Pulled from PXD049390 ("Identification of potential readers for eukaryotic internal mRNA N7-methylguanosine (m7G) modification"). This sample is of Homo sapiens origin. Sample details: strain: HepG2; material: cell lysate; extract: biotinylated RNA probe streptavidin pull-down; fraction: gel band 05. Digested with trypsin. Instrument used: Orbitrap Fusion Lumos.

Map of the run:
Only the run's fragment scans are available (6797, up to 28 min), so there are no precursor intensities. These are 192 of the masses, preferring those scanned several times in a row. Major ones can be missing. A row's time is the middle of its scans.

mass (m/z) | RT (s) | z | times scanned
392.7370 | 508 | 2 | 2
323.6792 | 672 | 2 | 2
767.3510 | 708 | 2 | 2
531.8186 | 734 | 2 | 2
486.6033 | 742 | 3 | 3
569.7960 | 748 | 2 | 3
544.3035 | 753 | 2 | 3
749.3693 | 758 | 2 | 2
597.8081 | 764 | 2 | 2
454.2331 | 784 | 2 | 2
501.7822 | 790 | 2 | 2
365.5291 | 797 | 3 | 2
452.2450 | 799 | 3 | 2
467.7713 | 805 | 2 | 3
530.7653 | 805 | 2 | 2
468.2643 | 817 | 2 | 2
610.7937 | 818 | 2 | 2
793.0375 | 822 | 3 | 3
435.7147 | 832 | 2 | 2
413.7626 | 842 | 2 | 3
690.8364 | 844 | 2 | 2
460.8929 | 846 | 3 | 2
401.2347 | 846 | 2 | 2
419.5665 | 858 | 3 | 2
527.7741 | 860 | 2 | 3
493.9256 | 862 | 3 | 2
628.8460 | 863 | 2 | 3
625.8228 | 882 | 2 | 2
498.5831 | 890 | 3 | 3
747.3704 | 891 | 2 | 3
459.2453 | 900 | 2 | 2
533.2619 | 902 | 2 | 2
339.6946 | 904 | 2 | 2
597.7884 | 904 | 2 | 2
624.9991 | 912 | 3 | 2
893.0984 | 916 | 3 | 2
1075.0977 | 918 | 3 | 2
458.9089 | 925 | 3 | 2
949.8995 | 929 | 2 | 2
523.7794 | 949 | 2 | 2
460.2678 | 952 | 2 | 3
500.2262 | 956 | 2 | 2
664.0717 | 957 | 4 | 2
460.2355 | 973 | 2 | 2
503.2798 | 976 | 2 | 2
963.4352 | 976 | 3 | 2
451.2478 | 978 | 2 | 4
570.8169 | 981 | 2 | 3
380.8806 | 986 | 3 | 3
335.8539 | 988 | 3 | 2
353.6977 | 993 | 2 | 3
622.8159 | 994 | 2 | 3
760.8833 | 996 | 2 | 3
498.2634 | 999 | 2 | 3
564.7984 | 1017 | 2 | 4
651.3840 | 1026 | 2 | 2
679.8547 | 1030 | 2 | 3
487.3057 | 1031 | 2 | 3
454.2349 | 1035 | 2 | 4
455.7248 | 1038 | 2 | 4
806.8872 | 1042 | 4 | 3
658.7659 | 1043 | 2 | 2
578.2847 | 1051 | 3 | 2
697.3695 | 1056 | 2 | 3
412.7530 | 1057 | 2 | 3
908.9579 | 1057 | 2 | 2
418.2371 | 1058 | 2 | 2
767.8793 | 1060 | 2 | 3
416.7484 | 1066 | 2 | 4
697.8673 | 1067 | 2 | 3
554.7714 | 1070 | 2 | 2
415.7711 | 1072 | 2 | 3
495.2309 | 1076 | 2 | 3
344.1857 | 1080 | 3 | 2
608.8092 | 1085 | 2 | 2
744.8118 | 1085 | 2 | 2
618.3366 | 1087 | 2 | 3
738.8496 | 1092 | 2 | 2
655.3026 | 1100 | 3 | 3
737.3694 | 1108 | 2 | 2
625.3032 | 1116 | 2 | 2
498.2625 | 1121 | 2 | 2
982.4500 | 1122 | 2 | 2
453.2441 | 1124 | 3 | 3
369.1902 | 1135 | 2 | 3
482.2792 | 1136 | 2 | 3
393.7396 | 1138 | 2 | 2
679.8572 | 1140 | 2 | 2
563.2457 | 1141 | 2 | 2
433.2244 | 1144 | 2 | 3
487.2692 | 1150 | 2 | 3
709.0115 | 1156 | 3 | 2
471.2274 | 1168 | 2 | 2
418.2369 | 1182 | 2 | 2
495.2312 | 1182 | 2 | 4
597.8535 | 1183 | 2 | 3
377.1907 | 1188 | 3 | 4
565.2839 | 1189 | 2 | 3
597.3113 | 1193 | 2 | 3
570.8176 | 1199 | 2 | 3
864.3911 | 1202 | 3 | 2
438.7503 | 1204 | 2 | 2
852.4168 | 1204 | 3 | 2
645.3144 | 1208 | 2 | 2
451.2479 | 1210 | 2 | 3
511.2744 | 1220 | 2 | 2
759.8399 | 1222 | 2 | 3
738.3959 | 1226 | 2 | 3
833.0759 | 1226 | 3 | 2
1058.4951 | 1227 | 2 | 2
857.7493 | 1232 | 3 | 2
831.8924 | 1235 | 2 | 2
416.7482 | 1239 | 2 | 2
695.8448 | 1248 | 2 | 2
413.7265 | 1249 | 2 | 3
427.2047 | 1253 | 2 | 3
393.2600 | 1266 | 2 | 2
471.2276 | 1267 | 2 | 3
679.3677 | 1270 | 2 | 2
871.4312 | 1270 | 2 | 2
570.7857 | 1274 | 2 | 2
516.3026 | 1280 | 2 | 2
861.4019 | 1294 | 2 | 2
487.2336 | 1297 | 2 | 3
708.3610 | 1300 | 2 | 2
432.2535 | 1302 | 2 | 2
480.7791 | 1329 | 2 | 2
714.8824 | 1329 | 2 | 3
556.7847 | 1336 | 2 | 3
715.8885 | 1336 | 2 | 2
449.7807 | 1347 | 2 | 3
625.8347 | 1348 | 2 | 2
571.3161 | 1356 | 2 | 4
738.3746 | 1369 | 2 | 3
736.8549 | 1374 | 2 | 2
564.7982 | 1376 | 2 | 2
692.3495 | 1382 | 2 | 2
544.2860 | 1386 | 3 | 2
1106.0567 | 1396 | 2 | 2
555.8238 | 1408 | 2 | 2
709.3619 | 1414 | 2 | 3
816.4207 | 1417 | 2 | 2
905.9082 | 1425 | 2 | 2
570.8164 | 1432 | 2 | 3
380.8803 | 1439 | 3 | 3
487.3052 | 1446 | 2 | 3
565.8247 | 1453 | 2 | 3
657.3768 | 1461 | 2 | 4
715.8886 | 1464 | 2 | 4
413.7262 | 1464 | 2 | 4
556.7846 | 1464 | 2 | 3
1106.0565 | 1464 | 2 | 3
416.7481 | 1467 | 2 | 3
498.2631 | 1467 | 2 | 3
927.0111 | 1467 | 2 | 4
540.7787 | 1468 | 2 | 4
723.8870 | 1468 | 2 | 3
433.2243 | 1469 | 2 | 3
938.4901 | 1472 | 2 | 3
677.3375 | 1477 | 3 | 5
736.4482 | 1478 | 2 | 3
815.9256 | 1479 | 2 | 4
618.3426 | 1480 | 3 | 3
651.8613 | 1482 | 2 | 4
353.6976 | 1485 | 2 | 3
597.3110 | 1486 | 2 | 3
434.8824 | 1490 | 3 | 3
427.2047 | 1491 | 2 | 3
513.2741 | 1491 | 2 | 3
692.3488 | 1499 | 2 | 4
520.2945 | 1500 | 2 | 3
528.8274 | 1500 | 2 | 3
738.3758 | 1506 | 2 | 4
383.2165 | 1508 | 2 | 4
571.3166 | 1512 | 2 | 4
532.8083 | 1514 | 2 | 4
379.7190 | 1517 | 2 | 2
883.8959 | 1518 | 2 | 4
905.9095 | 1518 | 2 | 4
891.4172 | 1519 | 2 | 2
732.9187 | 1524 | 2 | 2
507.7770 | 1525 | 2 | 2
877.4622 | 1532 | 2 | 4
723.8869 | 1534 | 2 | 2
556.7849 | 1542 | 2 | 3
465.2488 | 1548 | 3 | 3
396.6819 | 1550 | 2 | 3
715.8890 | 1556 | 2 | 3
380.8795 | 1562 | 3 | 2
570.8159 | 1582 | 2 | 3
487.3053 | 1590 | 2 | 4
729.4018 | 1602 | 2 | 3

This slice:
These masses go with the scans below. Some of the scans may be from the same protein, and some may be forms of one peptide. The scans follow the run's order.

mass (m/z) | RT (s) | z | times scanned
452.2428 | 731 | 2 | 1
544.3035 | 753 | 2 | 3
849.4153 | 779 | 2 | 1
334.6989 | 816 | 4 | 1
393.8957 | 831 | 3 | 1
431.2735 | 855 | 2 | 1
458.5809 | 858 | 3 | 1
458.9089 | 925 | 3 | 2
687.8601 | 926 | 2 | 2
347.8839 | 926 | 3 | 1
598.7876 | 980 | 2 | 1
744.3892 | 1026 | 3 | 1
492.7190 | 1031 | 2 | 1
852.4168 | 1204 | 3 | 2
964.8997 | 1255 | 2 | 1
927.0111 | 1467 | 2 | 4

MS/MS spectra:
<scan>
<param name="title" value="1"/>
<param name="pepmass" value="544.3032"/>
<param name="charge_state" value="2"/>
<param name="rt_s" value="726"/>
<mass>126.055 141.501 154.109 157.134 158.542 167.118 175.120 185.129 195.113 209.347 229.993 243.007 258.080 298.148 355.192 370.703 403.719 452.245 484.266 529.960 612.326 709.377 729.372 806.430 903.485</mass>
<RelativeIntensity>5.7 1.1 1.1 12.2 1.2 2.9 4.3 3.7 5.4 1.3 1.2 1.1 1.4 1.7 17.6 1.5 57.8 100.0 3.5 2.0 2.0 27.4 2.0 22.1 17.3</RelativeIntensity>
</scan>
Top candidate: ALPPPQTAHR (confidence 0.99)
Identified fragments:
- y1, 175.120
- y4, 484.266
- y5, 612.326
- y6, 709.377
- y6 2+, 355.192
- y7, 806.430
- y7 2+, 403.719
- y8, 903.485
- y8 2+, 452.245
- b2, 185.129
- b2-H2O, 167.118
- a2, 157.134
- int PP, 195.113

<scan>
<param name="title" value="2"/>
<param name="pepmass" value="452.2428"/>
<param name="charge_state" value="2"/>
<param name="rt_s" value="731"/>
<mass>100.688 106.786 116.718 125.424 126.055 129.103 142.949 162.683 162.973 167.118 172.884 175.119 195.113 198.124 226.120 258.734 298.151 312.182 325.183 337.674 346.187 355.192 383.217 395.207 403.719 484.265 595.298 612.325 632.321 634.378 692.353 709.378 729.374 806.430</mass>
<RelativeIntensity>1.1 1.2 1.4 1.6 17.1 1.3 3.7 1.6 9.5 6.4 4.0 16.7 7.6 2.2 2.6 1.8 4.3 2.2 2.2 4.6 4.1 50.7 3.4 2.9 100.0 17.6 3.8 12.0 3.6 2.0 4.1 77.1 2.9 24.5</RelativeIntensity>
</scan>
Against scan 1, the neutral mass is about 184.12 Da lighter. Recurring here: that scan's y1, y4, y5, y6, y6 2+, y7 and y7 2+.
Top candidate: PPPQTAHR (confidence 0.99)
Identified fragments:
- y1, 175.119
- y2, 312.182
- y3, 383.217
- y4, 484.265
- y5, 612.325
- y6, 709.378
- y6 2+, 355.192
- y7, 806.430
- y7 2+, 403.719
- b2, 195.113
- b7, 729.374
- y5-NH3, 595.298
- y5-NH3 2+, 298.151
- y6-NH3, 692.353
- y6-H2O 2+, 346.187
- y7-NH3 2+, 395.207
- a2, 167.118
- int PQ-CO, 198.124
- int PQ, 226.120
- int PPQTAH, 632.321

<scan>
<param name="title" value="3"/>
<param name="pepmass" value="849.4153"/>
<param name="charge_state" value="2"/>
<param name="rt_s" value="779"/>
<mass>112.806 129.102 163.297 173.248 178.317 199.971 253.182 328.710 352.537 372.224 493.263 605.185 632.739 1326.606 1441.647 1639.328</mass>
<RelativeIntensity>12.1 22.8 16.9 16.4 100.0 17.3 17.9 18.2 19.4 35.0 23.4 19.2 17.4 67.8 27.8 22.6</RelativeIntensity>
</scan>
Top candidate: KKDPETYEVDSGTTK (confidence 0.60)
Identified fragments:
- y5, 493.263
- y12, 1326.606
- y13, 1441.647
- b3, 372.224
- y1-H2O, 129.102

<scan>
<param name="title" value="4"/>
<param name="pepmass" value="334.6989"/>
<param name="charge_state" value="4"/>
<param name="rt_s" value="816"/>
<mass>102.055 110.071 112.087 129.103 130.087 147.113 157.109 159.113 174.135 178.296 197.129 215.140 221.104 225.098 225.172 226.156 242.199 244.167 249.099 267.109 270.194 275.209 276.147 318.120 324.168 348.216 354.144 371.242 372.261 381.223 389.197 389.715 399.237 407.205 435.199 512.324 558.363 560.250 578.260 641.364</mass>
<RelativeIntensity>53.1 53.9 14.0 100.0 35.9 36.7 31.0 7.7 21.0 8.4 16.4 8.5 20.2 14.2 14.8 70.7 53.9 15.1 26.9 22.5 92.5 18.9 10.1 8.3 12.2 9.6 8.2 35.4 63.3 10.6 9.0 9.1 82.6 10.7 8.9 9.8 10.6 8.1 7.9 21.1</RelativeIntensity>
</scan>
Top candidate: RLEIEHSVPKK (confidence 0.99)
Identified fragments:
- y1, 147.113
- y2, 275.209
- y3, 372.261
- y5, 558.363
- y6 2+, 348.216
- b2, 270.194
- b3, 399.237
- b4, 512.324
- b5, 641.364
- b6 2+, 389.715
- y1-H2O, 129.103
- y1-NH3, 130.087
- b3-H2O, 381.223
- a2, 242.199
- a3, 371.242
- int VP, 197.129
- int HS, 225.098
- int PK, 226.156
- int EH-H2O, 249.099
- int EH, 267.109
- int HSV, 324.168
- int EHS, 354.144
- immonium E, 102.055
- immonium H, 110.071
- immonium R-NH3, 112.087

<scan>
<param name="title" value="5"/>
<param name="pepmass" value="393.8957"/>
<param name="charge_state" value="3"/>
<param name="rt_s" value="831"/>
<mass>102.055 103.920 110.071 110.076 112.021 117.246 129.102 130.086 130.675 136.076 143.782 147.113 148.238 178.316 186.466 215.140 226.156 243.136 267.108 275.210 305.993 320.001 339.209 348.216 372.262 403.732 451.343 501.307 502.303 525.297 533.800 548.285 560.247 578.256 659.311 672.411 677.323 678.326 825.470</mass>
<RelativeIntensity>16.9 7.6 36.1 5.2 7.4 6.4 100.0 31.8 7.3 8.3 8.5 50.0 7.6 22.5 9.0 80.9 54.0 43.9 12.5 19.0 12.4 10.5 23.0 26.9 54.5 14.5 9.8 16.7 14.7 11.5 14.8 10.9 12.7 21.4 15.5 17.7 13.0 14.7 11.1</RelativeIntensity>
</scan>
Against scan 4, this peptide measures about 156.10 Da lighter. The peaks in common include scan 4's y1, y2, y3 and y6 2+. Shifted by that mass: scan 4's b3 to 243.136 (b2 here).
Top candidate: LEIEHSVPKK (confidence 0.99)
Identified fragments:
- y1, 147.113
- y2, 275.210
- y3, 372.262
- y6 2+, 348.216
- y9 2+, 533.800
- b2, 243.136
- y1-H2O, 129.102
- y1-NH3, 130.086
- y6-H2O 2+, 339.209
- y7-H2O 2+, 403.732
- y9-NH3 2+, 525.297
- a2, 215.140
- int PK, 226.156
- int EH, 267.108
- immonium E, 102.055
- immonium H, 110.071

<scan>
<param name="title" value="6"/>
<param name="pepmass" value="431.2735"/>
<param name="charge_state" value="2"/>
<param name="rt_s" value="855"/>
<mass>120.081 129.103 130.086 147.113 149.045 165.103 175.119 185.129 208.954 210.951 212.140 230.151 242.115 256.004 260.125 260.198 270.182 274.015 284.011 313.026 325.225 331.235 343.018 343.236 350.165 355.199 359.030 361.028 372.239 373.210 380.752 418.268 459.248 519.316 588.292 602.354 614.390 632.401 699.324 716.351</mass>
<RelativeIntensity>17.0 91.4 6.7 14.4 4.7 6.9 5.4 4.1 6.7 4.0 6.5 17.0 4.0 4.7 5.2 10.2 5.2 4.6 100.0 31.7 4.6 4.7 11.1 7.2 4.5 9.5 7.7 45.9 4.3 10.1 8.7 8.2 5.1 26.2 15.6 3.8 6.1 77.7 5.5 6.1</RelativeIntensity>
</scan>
Top candidate: TKLTSALK (confidence 0.99)
Identified fragments:
- y1, 147.113
- y2, 260.198
- y3, 331.235
- y4, 418.268
- y5, 519.316
- y6, 632.401
- y7 2+, 380.752
- b2, 230.151
- b3, 343.236
- b6, 602.354
- y1-H2O, 129.103
- y1-NH3, 130.086
- y6-H2O, 614.390
- y7-NH3 2+, 372.239
- b2-H2O, 212.140
- b3-H2O, 325.225
- int TSA-H2O, 242.115
- int TSA, 260.125
- int LTSA, 373.210

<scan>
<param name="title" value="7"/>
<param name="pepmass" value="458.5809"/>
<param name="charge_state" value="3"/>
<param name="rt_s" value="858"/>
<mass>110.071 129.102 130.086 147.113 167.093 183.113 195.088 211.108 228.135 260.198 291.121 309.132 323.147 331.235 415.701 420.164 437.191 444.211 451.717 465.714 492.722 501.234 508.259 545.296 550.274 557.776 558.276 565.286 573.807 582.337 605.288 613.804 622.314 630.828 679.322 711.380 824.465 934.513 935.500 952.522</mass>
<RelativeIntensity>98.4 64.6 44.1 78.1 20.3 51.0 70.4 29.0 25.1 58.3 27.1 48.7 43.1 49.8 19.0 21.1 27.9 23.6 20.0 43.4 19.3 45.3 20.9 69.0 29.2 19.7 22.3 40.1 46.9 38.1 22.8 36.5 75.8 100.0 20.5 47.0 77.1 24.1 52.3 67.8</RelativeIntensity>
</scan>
Top candidate: LNGHQLENHALK (confidence 0.99)
Identified fragments:
- y1, 147.113
- y2, 260.198
- y3, 331.235
- y5, 582.337
- y6, 711.380
- y7, 824.465
- y8, 952.522
- y9 2+, 545.296
- y10 2+, 573.807
- y11 2+, 630.828
- b2, 228.135
- b5, 550.274
- b10 2+, 557.776
- y1-H2O, 129.102
- y1-NH3, 130.086
- y8-H2O, 934.513
- y8-NH3, 935.500
- y11-NH3 2+, 622.314
- b2-NH3, 211.108
- int GH-CO, 167.093
- int GH, 195.088
- int NGH, 309.132
- int GHQ, 323.147
- int NGHQ, 437.191
- immonium H, 110.071
- b10 2+ iso1, 558.276

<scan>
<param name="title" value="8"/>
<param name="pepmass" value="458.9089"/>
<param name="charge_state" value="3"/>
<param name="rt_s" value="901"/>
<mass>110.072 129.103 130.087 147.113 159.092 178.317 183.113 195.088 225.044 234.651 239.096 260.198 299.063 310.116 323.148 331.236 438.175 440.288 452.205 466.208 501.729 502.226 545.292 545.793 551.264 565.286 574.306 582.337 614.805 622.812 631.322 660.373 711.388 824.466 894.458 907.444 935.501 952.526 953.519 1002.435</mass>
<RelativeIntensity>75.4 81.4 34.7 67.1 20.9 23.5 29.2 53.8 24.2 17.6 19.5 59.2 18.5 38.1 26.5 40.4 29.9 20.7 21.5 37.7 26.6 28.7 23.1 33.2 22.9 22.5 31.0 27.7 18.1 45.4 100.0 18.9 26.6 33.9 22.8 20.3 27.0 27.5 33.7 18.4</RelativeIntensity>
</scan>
Relative to scan 7, this peptide measures about 0.98 Da heavier. Recurring here: that scan's y1, y2, y3, y5, y6, y7, y8 and y9 2+. Shifted by that mass, divided by the ion's charge: scan 7's b5 to 551.264, y11 2+ to 631.322.
Top candidate: LN[Deamidated]GHQLENHALK (confidence 0.80) / LNGHQ[Deamidated]LENHALK (confidence 0.15)
The peaks do not settle the modification site.
Identified fragments (first sequence):
- y1, 147.113
- y2, 260.198
- y3, 331.236
- y4 2+, 234.651
- y5, 582.337
- y6, 711.388
- y7, 824.466
- y8, 952.526
- y9 2+, 545.292
- y11 2+, 631.322
- b5, 551.264
- b8, 907.444
- b11 2+, 614.805
- y1-H2O, 129.103
- y1-NH3, 130.087
- y8-NH3, 935.501
- y10-NH3 2+, 565.286
- y11-NH3 2+, 622.812
- int GH, 195.088
- int N[Deamidated]GH, 310.116
- int GHQ, 323.148
- int N[Deamidated]GHQ, 438.175
- immonium H, 110.072

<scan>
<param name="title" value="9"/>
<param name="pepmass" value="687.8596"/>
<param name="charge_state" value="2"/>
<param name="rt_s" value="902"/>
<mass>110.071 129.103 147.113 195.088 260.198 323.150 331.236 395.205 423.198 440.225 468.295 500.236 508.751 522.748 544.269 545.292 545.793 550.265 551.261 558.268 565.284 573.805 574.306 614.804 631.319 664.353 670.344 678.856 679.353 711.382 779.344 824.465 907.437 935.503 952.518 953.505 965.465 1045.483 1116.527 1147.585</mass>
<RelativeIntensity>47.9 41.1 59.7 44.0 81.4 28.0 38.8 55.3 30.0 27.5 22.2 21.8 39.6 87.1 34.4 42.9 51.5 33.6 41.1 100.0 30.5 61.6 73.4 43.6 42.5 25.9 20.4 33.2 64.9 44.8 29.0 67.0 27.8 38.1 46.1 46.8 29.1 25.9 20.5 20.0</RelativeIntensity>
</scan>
Against scan 7, the neutral mass is about 0.98 Da heavier. Shared peaks include that scan's y1, y2, y3, y6, y7, y8, y9 2+ and y10 2+. Moved by the same mass, divided by the ion's charge: scan 7's b5 to 551.261, b10 2+ to 558.268, y11 2+ to 631.319.
Top candidate: LN[Deamidated]GHQLENHALK (confidence 0.95)
Identified fragments:
- y1, 147.113
- y2, 260.198
- y3, 331.236
- y4, 468.295
- y6, 711.382
- y7, 824.465
- y8, 952.518
- y9 2+, 545.292
- y10 2+, 573.805
- y11 2+, 631.319
- b4, 423.198
- b5, 551.261
- b6, 664.353
- b8, 907.437
- b9 2+, 522.748
- b10 2+, 558.268
- b11 2+, 614.804
- y1-H2O, 129.103
- y8-NH3, 935.503
- a4, 395.205
- p-H2O 2+, 678.856
- p-NH3 2+, 679.353
- int GH, 195.088
- int GHQ, 323.150
- immonium H, 110.071
- y9 2+ iso1, 545.793
- y10 2+ iso1, 574.306

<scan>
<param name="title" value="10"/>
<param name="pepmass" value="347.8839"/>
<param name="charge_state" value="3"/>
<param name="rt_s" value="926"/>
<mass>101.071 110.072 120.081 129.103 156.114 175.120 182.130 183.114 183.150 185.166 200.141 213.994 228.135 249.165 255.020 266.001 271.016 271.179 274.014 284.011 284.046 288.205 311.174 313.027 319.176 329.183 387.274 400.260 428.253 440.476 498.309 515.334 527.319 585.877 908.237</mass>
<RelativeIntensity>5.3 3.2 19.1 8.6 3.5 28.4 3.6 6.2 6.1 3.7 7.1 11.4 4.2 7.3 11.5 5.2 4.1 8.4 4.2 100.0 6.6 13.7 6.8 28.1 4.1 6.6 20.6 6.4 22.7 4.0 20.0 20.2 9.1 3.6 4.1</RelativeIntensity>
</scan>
Top candidate: KAEVVQVIR (confidence 0.99)
Identified fragments:
- y1, 175.120
- y2, 288.205
- y3, 387.274
- y4, 515.334
- b2, 200.141
- b3, 329.183
- b4, 428.253
- b5, 527.319
- y2-NH3, 271.179
- y4-NH3, 498.309
- b2-H2O, 182.130
- b2-NH3, 183.114
- b3-H2O, 311.174
- a4, 400.260
- int VQ, 228.135
- immonium Q, 101.071

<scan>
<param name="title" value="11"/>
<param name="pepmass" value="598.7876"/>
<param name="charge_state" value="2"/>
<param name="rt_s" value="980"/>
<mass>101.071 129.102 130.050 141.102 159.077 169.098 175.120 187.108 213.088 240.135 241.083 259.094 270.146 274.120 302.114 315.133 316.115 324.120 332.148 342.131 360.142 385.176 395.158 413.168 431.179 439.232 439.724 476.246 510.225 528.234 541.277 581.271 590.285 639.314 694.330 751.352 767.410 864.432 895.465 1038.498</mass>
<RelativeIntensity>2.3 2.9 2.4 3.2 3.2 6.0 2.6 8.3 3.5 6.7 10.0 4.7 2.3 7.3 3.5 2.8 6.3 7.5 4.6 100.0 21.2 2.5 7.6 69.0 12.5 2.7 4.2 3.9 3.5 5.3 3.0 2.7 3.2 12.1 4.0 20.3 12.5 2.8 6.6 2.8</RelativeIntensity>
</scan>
Top candidate: DWQKYETAR (confidence 0.99)
Identified fragments:
- y1, 175.120
- y4, 476.246
- y5, 639.314
- y6, 767.410
- y7, 895.465
- y8 2+, 541.277
- b2, 302.114
- y7-H2O 2+, 439.232
- y7-NH3 2+, 439.724
- a2, 274.120
- immonium Q, 101.071

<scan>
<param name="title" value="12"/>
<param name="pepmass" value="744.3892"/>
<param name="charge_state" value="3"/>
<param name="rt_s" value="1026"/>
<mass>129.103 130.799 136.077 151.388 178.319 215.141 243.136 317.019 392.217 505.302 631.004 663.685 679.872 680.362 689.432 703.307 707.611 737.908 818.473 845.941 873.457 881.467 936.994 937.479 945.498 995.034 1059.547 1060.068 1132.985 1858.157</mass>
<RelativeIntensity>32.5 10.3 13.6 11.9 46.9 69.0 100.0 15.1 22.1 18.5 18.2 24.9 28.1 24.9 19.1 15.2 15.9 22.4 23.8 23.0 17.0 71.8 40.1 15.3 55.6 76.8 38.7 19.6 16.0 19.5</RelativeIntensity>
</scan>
Top candidate: LEVQATDREENKQ[Deamidated]IALGTSK (confidence 0.95) / LEVQATDREEN[Deamidated]KQIALGTSK (confidence 0.05)
The peaks do not settle the modification site.
Identified fragments (first sequence):
- y4, 392.217
- y5, 505.302
- y7, 689.432
- y8, 818.473
- y13 2+, 737.908
- y15 2+, 845.941
- y16 2+, 881.467
- y17 2+, 945.498
- y18 2+, 995.034
- y18 3+, 663.685
- y19 2+, 1059.547
- b2, 243.136
- y1-H2O, 129.103
- y17-NH3 2+, 936.994
- a2, 215.141

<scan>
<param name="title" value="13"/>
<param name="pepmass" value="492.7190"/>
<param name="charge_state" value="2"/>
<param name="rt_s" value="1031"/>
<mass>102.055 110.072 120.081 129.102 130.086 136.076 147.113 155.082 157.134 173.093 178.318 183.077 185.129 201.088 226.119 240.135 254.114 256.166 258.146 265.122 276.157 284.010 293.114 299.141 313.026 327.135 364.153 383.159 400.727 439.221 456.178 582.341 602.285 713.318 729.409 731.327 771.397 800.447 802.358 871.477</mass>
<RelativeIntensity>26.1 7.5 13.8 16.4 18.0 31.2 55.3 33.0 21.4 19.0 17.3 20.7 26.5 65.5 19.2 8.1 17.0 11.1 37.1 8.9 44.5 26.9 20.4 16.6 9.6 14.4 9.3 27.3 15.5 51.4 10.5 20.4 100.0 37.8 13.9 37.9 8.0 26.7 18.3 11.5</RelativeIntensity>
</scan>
Top candidate: [Gln->pyro-Glu]-QAAEYYEK (confidence 0.99)
Identified fragments:
- y1, 147.113
- y2, 276.157
- y3, 439.221
- y4, 602.285
- y5, 731.327
- y6, 802.358
- b2, 183.077
- b3, 254.114
- b4, 383.159
- y1-H2O, 129.102
- y1-NH3, 130.086
- y2-H2O, 258.146
- y5-H2O, 713.318
- a2, 155.082
- a3, 226.119
- int AE-CO, 173.093
- int AE, 201.088
- int EY, 293.114
- int YY-CO, 299.141
- int YY, 327.135
- int AEY, 364.153
- int EYY, 456.178
- immonium E, 102.055
- immonium Y, 136.076
Likely interfering peptide: LAAFGQLHK (2+), giving b2 185.129, b3 256.166, y5 582.341, y6 729.409, y7 800.447, y8 871.477

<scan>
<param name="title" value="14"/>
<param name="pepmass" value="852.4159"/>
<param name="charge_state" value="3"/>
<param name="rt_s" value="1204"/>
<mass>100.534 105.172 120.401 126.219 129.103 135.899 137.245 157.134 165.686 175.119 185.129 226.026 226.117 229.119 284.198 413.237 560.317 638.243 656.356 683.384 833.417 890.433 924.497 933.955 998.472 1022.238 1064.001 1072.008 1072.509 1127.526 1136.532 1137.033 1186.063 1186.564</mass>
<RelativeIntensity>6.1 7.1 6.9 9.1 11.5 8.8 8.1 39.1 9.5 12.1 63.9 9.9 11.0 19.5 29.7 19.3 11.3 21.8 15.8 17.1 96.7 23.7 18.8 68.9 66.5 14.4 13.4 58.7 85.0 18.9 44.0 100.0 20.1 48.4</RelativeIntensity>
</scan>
Top candidate: ALVEFESNPEETREPGSPPSVQR (confidence 0.90)
Identified fragments:
- y1, 175.119
- y6, 683.384
- y9, 924.497
- y15 2+, 833.417
- y17 2+, 933.955
- y18 2+, 998.472
- y19 2+, 1072.008
- y20 2+, 1136.532
- y21 2+, 1186.063
- b2, 185.129
- b3, 284.198
- b4, 413.237
- b5, 560.317
- b8, 890.433
- y20-H2O 2+, 1127.526
- a2, 157.134
- int VE, 229.119
- y19 2+ iso1, 1072.509
- y20 2+ iso1, 1137.033
- y21 2+ iso1, 1186.564

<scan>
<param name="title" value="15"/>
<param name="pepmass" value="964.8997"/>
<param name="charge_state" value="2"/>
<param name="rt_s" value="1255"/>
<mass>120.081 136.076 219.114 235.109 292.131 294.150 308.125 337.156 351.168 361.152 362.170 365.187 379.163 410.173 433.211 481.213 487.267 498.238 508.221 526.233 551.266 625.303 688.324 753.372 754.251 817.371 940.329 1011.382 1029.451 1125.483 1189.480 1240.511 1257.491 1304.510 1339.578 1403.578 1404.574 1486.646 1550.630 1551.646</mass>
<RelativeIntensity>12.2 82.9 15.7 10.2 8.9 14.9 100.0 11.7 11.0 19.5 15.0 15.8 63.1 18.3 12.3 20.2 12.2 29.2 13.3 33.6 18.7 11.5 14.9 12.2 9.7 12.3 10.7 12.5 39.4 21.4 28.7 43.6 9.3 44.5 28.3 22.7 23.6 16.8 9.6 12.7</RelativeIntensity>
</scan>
Top candidate: SGYAFVDC[Carbamidomethyl]PDEHWAM[Oxidation]K (confidence 0.99)
Identified fragments:
- y2, 294.150
- y3, 365.187
- y4, 551.266
- y5, 688.324
- y6, 817.371
- y8, 1029.451
- y9, 1189.480
- y10, 1304.510
- y11, 1403.578
- b3, 308.125
- b4, 379.163
- b5, 526.233
- b6, 625.303
- y4-CH4SO, 487.267
- y6-CH4SO, 753.372
- y9-CH4SO, 1125.483
- y10-CH4SO, 1240.511
- y11-CH4SO, 1339.578
- y12-CH4SO, 1486.646
- b4-H2O, 361.152
- b5-H2O, 508.221
- a4, 351.168
- a5, 498.238
- int AF, 219.114
- int YA, 235.109
- int GYA, 292.131
- int FVD, 362.170
- int AFVD, 433.211
- immonium F, 120.081
- immonium Y, 136.076
- y11 iso1, 1404.574

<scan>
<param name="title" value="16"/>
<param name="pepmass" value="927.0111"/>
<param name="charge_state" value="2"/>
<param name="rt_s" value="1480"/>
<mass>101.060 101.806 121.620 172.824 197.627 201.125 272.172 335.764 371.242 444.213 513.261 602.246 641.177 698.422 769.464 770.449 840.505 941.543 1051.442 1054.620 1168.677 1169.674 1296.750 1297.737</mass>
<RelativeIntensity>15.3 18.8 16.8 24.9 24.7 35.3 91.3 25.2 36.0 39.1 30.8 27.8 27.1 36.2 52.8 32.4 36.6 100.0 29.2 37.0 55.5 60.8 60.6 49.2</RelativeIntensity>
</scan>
Top candidate: TVNELQNLTAAEVVVPR (confidence 0.99)
Identified fragments:
- y2, 272.172
- y3, 371.242
- y6, 698.422
- y7, 769.464
- y8, 840.505
- y9, 941.543
- y10, 1054.620
- y11, 1168.677
- y12, 1296.750
- b2, 201.125
- b4, 444.213
- y11 iso1, 1169.674

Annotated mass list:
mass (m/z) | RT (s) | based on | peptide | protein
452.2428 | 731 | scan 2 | PPPQTAHR | EPB41L5
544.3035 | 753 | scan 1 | ALPPPQTAHR | EPB41L5
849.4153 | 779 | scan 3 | KKDPETYEVDSGTTK (uncertain) | POLR1F, if the peptide is right
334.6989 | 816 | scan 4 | RLEIEHSVPKK | IGF2BP1
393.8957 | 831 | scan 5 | LEIEHSVPKK | IGF2BP1
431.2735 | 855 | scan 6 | TKLTSALK | IFIT5
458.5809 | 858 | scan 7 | LNGHQLENHALK | IGF2BP1
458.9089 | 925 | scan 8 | LN[Deamidated]GHQLENHALK (site uncertain) | IGF2BP1
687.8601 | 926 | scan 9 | LN[Deamidated]GHQLENHALK | IGF2BP1
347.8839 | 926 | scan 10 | KAEVVQVIR | CCDC86
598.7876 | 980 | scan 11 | DWQKYETAR | TOP1
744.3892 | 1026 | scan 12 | LEVQATDREENKQ[Deamidated]IALGTSK (site uncertain) | TOP1
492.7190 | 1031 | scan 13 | [Gln->pyro-Glu]-QAAEYYEK | IFIT5
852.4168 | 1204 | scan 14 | ALVEFESNPEETREPGSPPSVQR | CCDC86
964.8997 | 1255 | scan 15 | SGYAFVDC[Carbamidomethyl]PDEHWAM[Oxidation]K | IGF2BP1
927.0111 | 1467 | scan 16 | TVNELQNLTAAEVVVPR | IGF2BP1

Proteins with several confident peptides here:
- Scans 1 and 2: 2 peptides of Isoform 2 of Band 4.1-like protein 5 (EPB41L5, Q9HCM4-2). These scans cover residues 465-474 of its 505 residues.
- Scans 4, 5, 7, 8, 9, 15 and 16: 5 peptides of Insulin-like growth factor 2 mRNA-binding protein 1 (IGF2BP1, Q9NZI8). These scans cover residues 37-52, 67-77, 139-150 and 509-525 of its 577 residues.
- Scans 6 and 13: 2 peptides of Interferon-induced protein with tetratricopeptide repeats 5 (IFIT5, Q13325). These scans cover residues 414-421 and 453-460 of its 482 residues.
- Scans 10 and 14: 2 peptides of Coiled-coil domain-containing protein 86 (CCDC86, Q9H6F5). These scans cover residues 31-53 and 315-323 of its 360 residues.
- Scans 11 and 12: 2 peptides of DNA topoisomerase 1 (TOP1, P11387). These scans cover residues 440-448 and 701-720 of its 765 residues.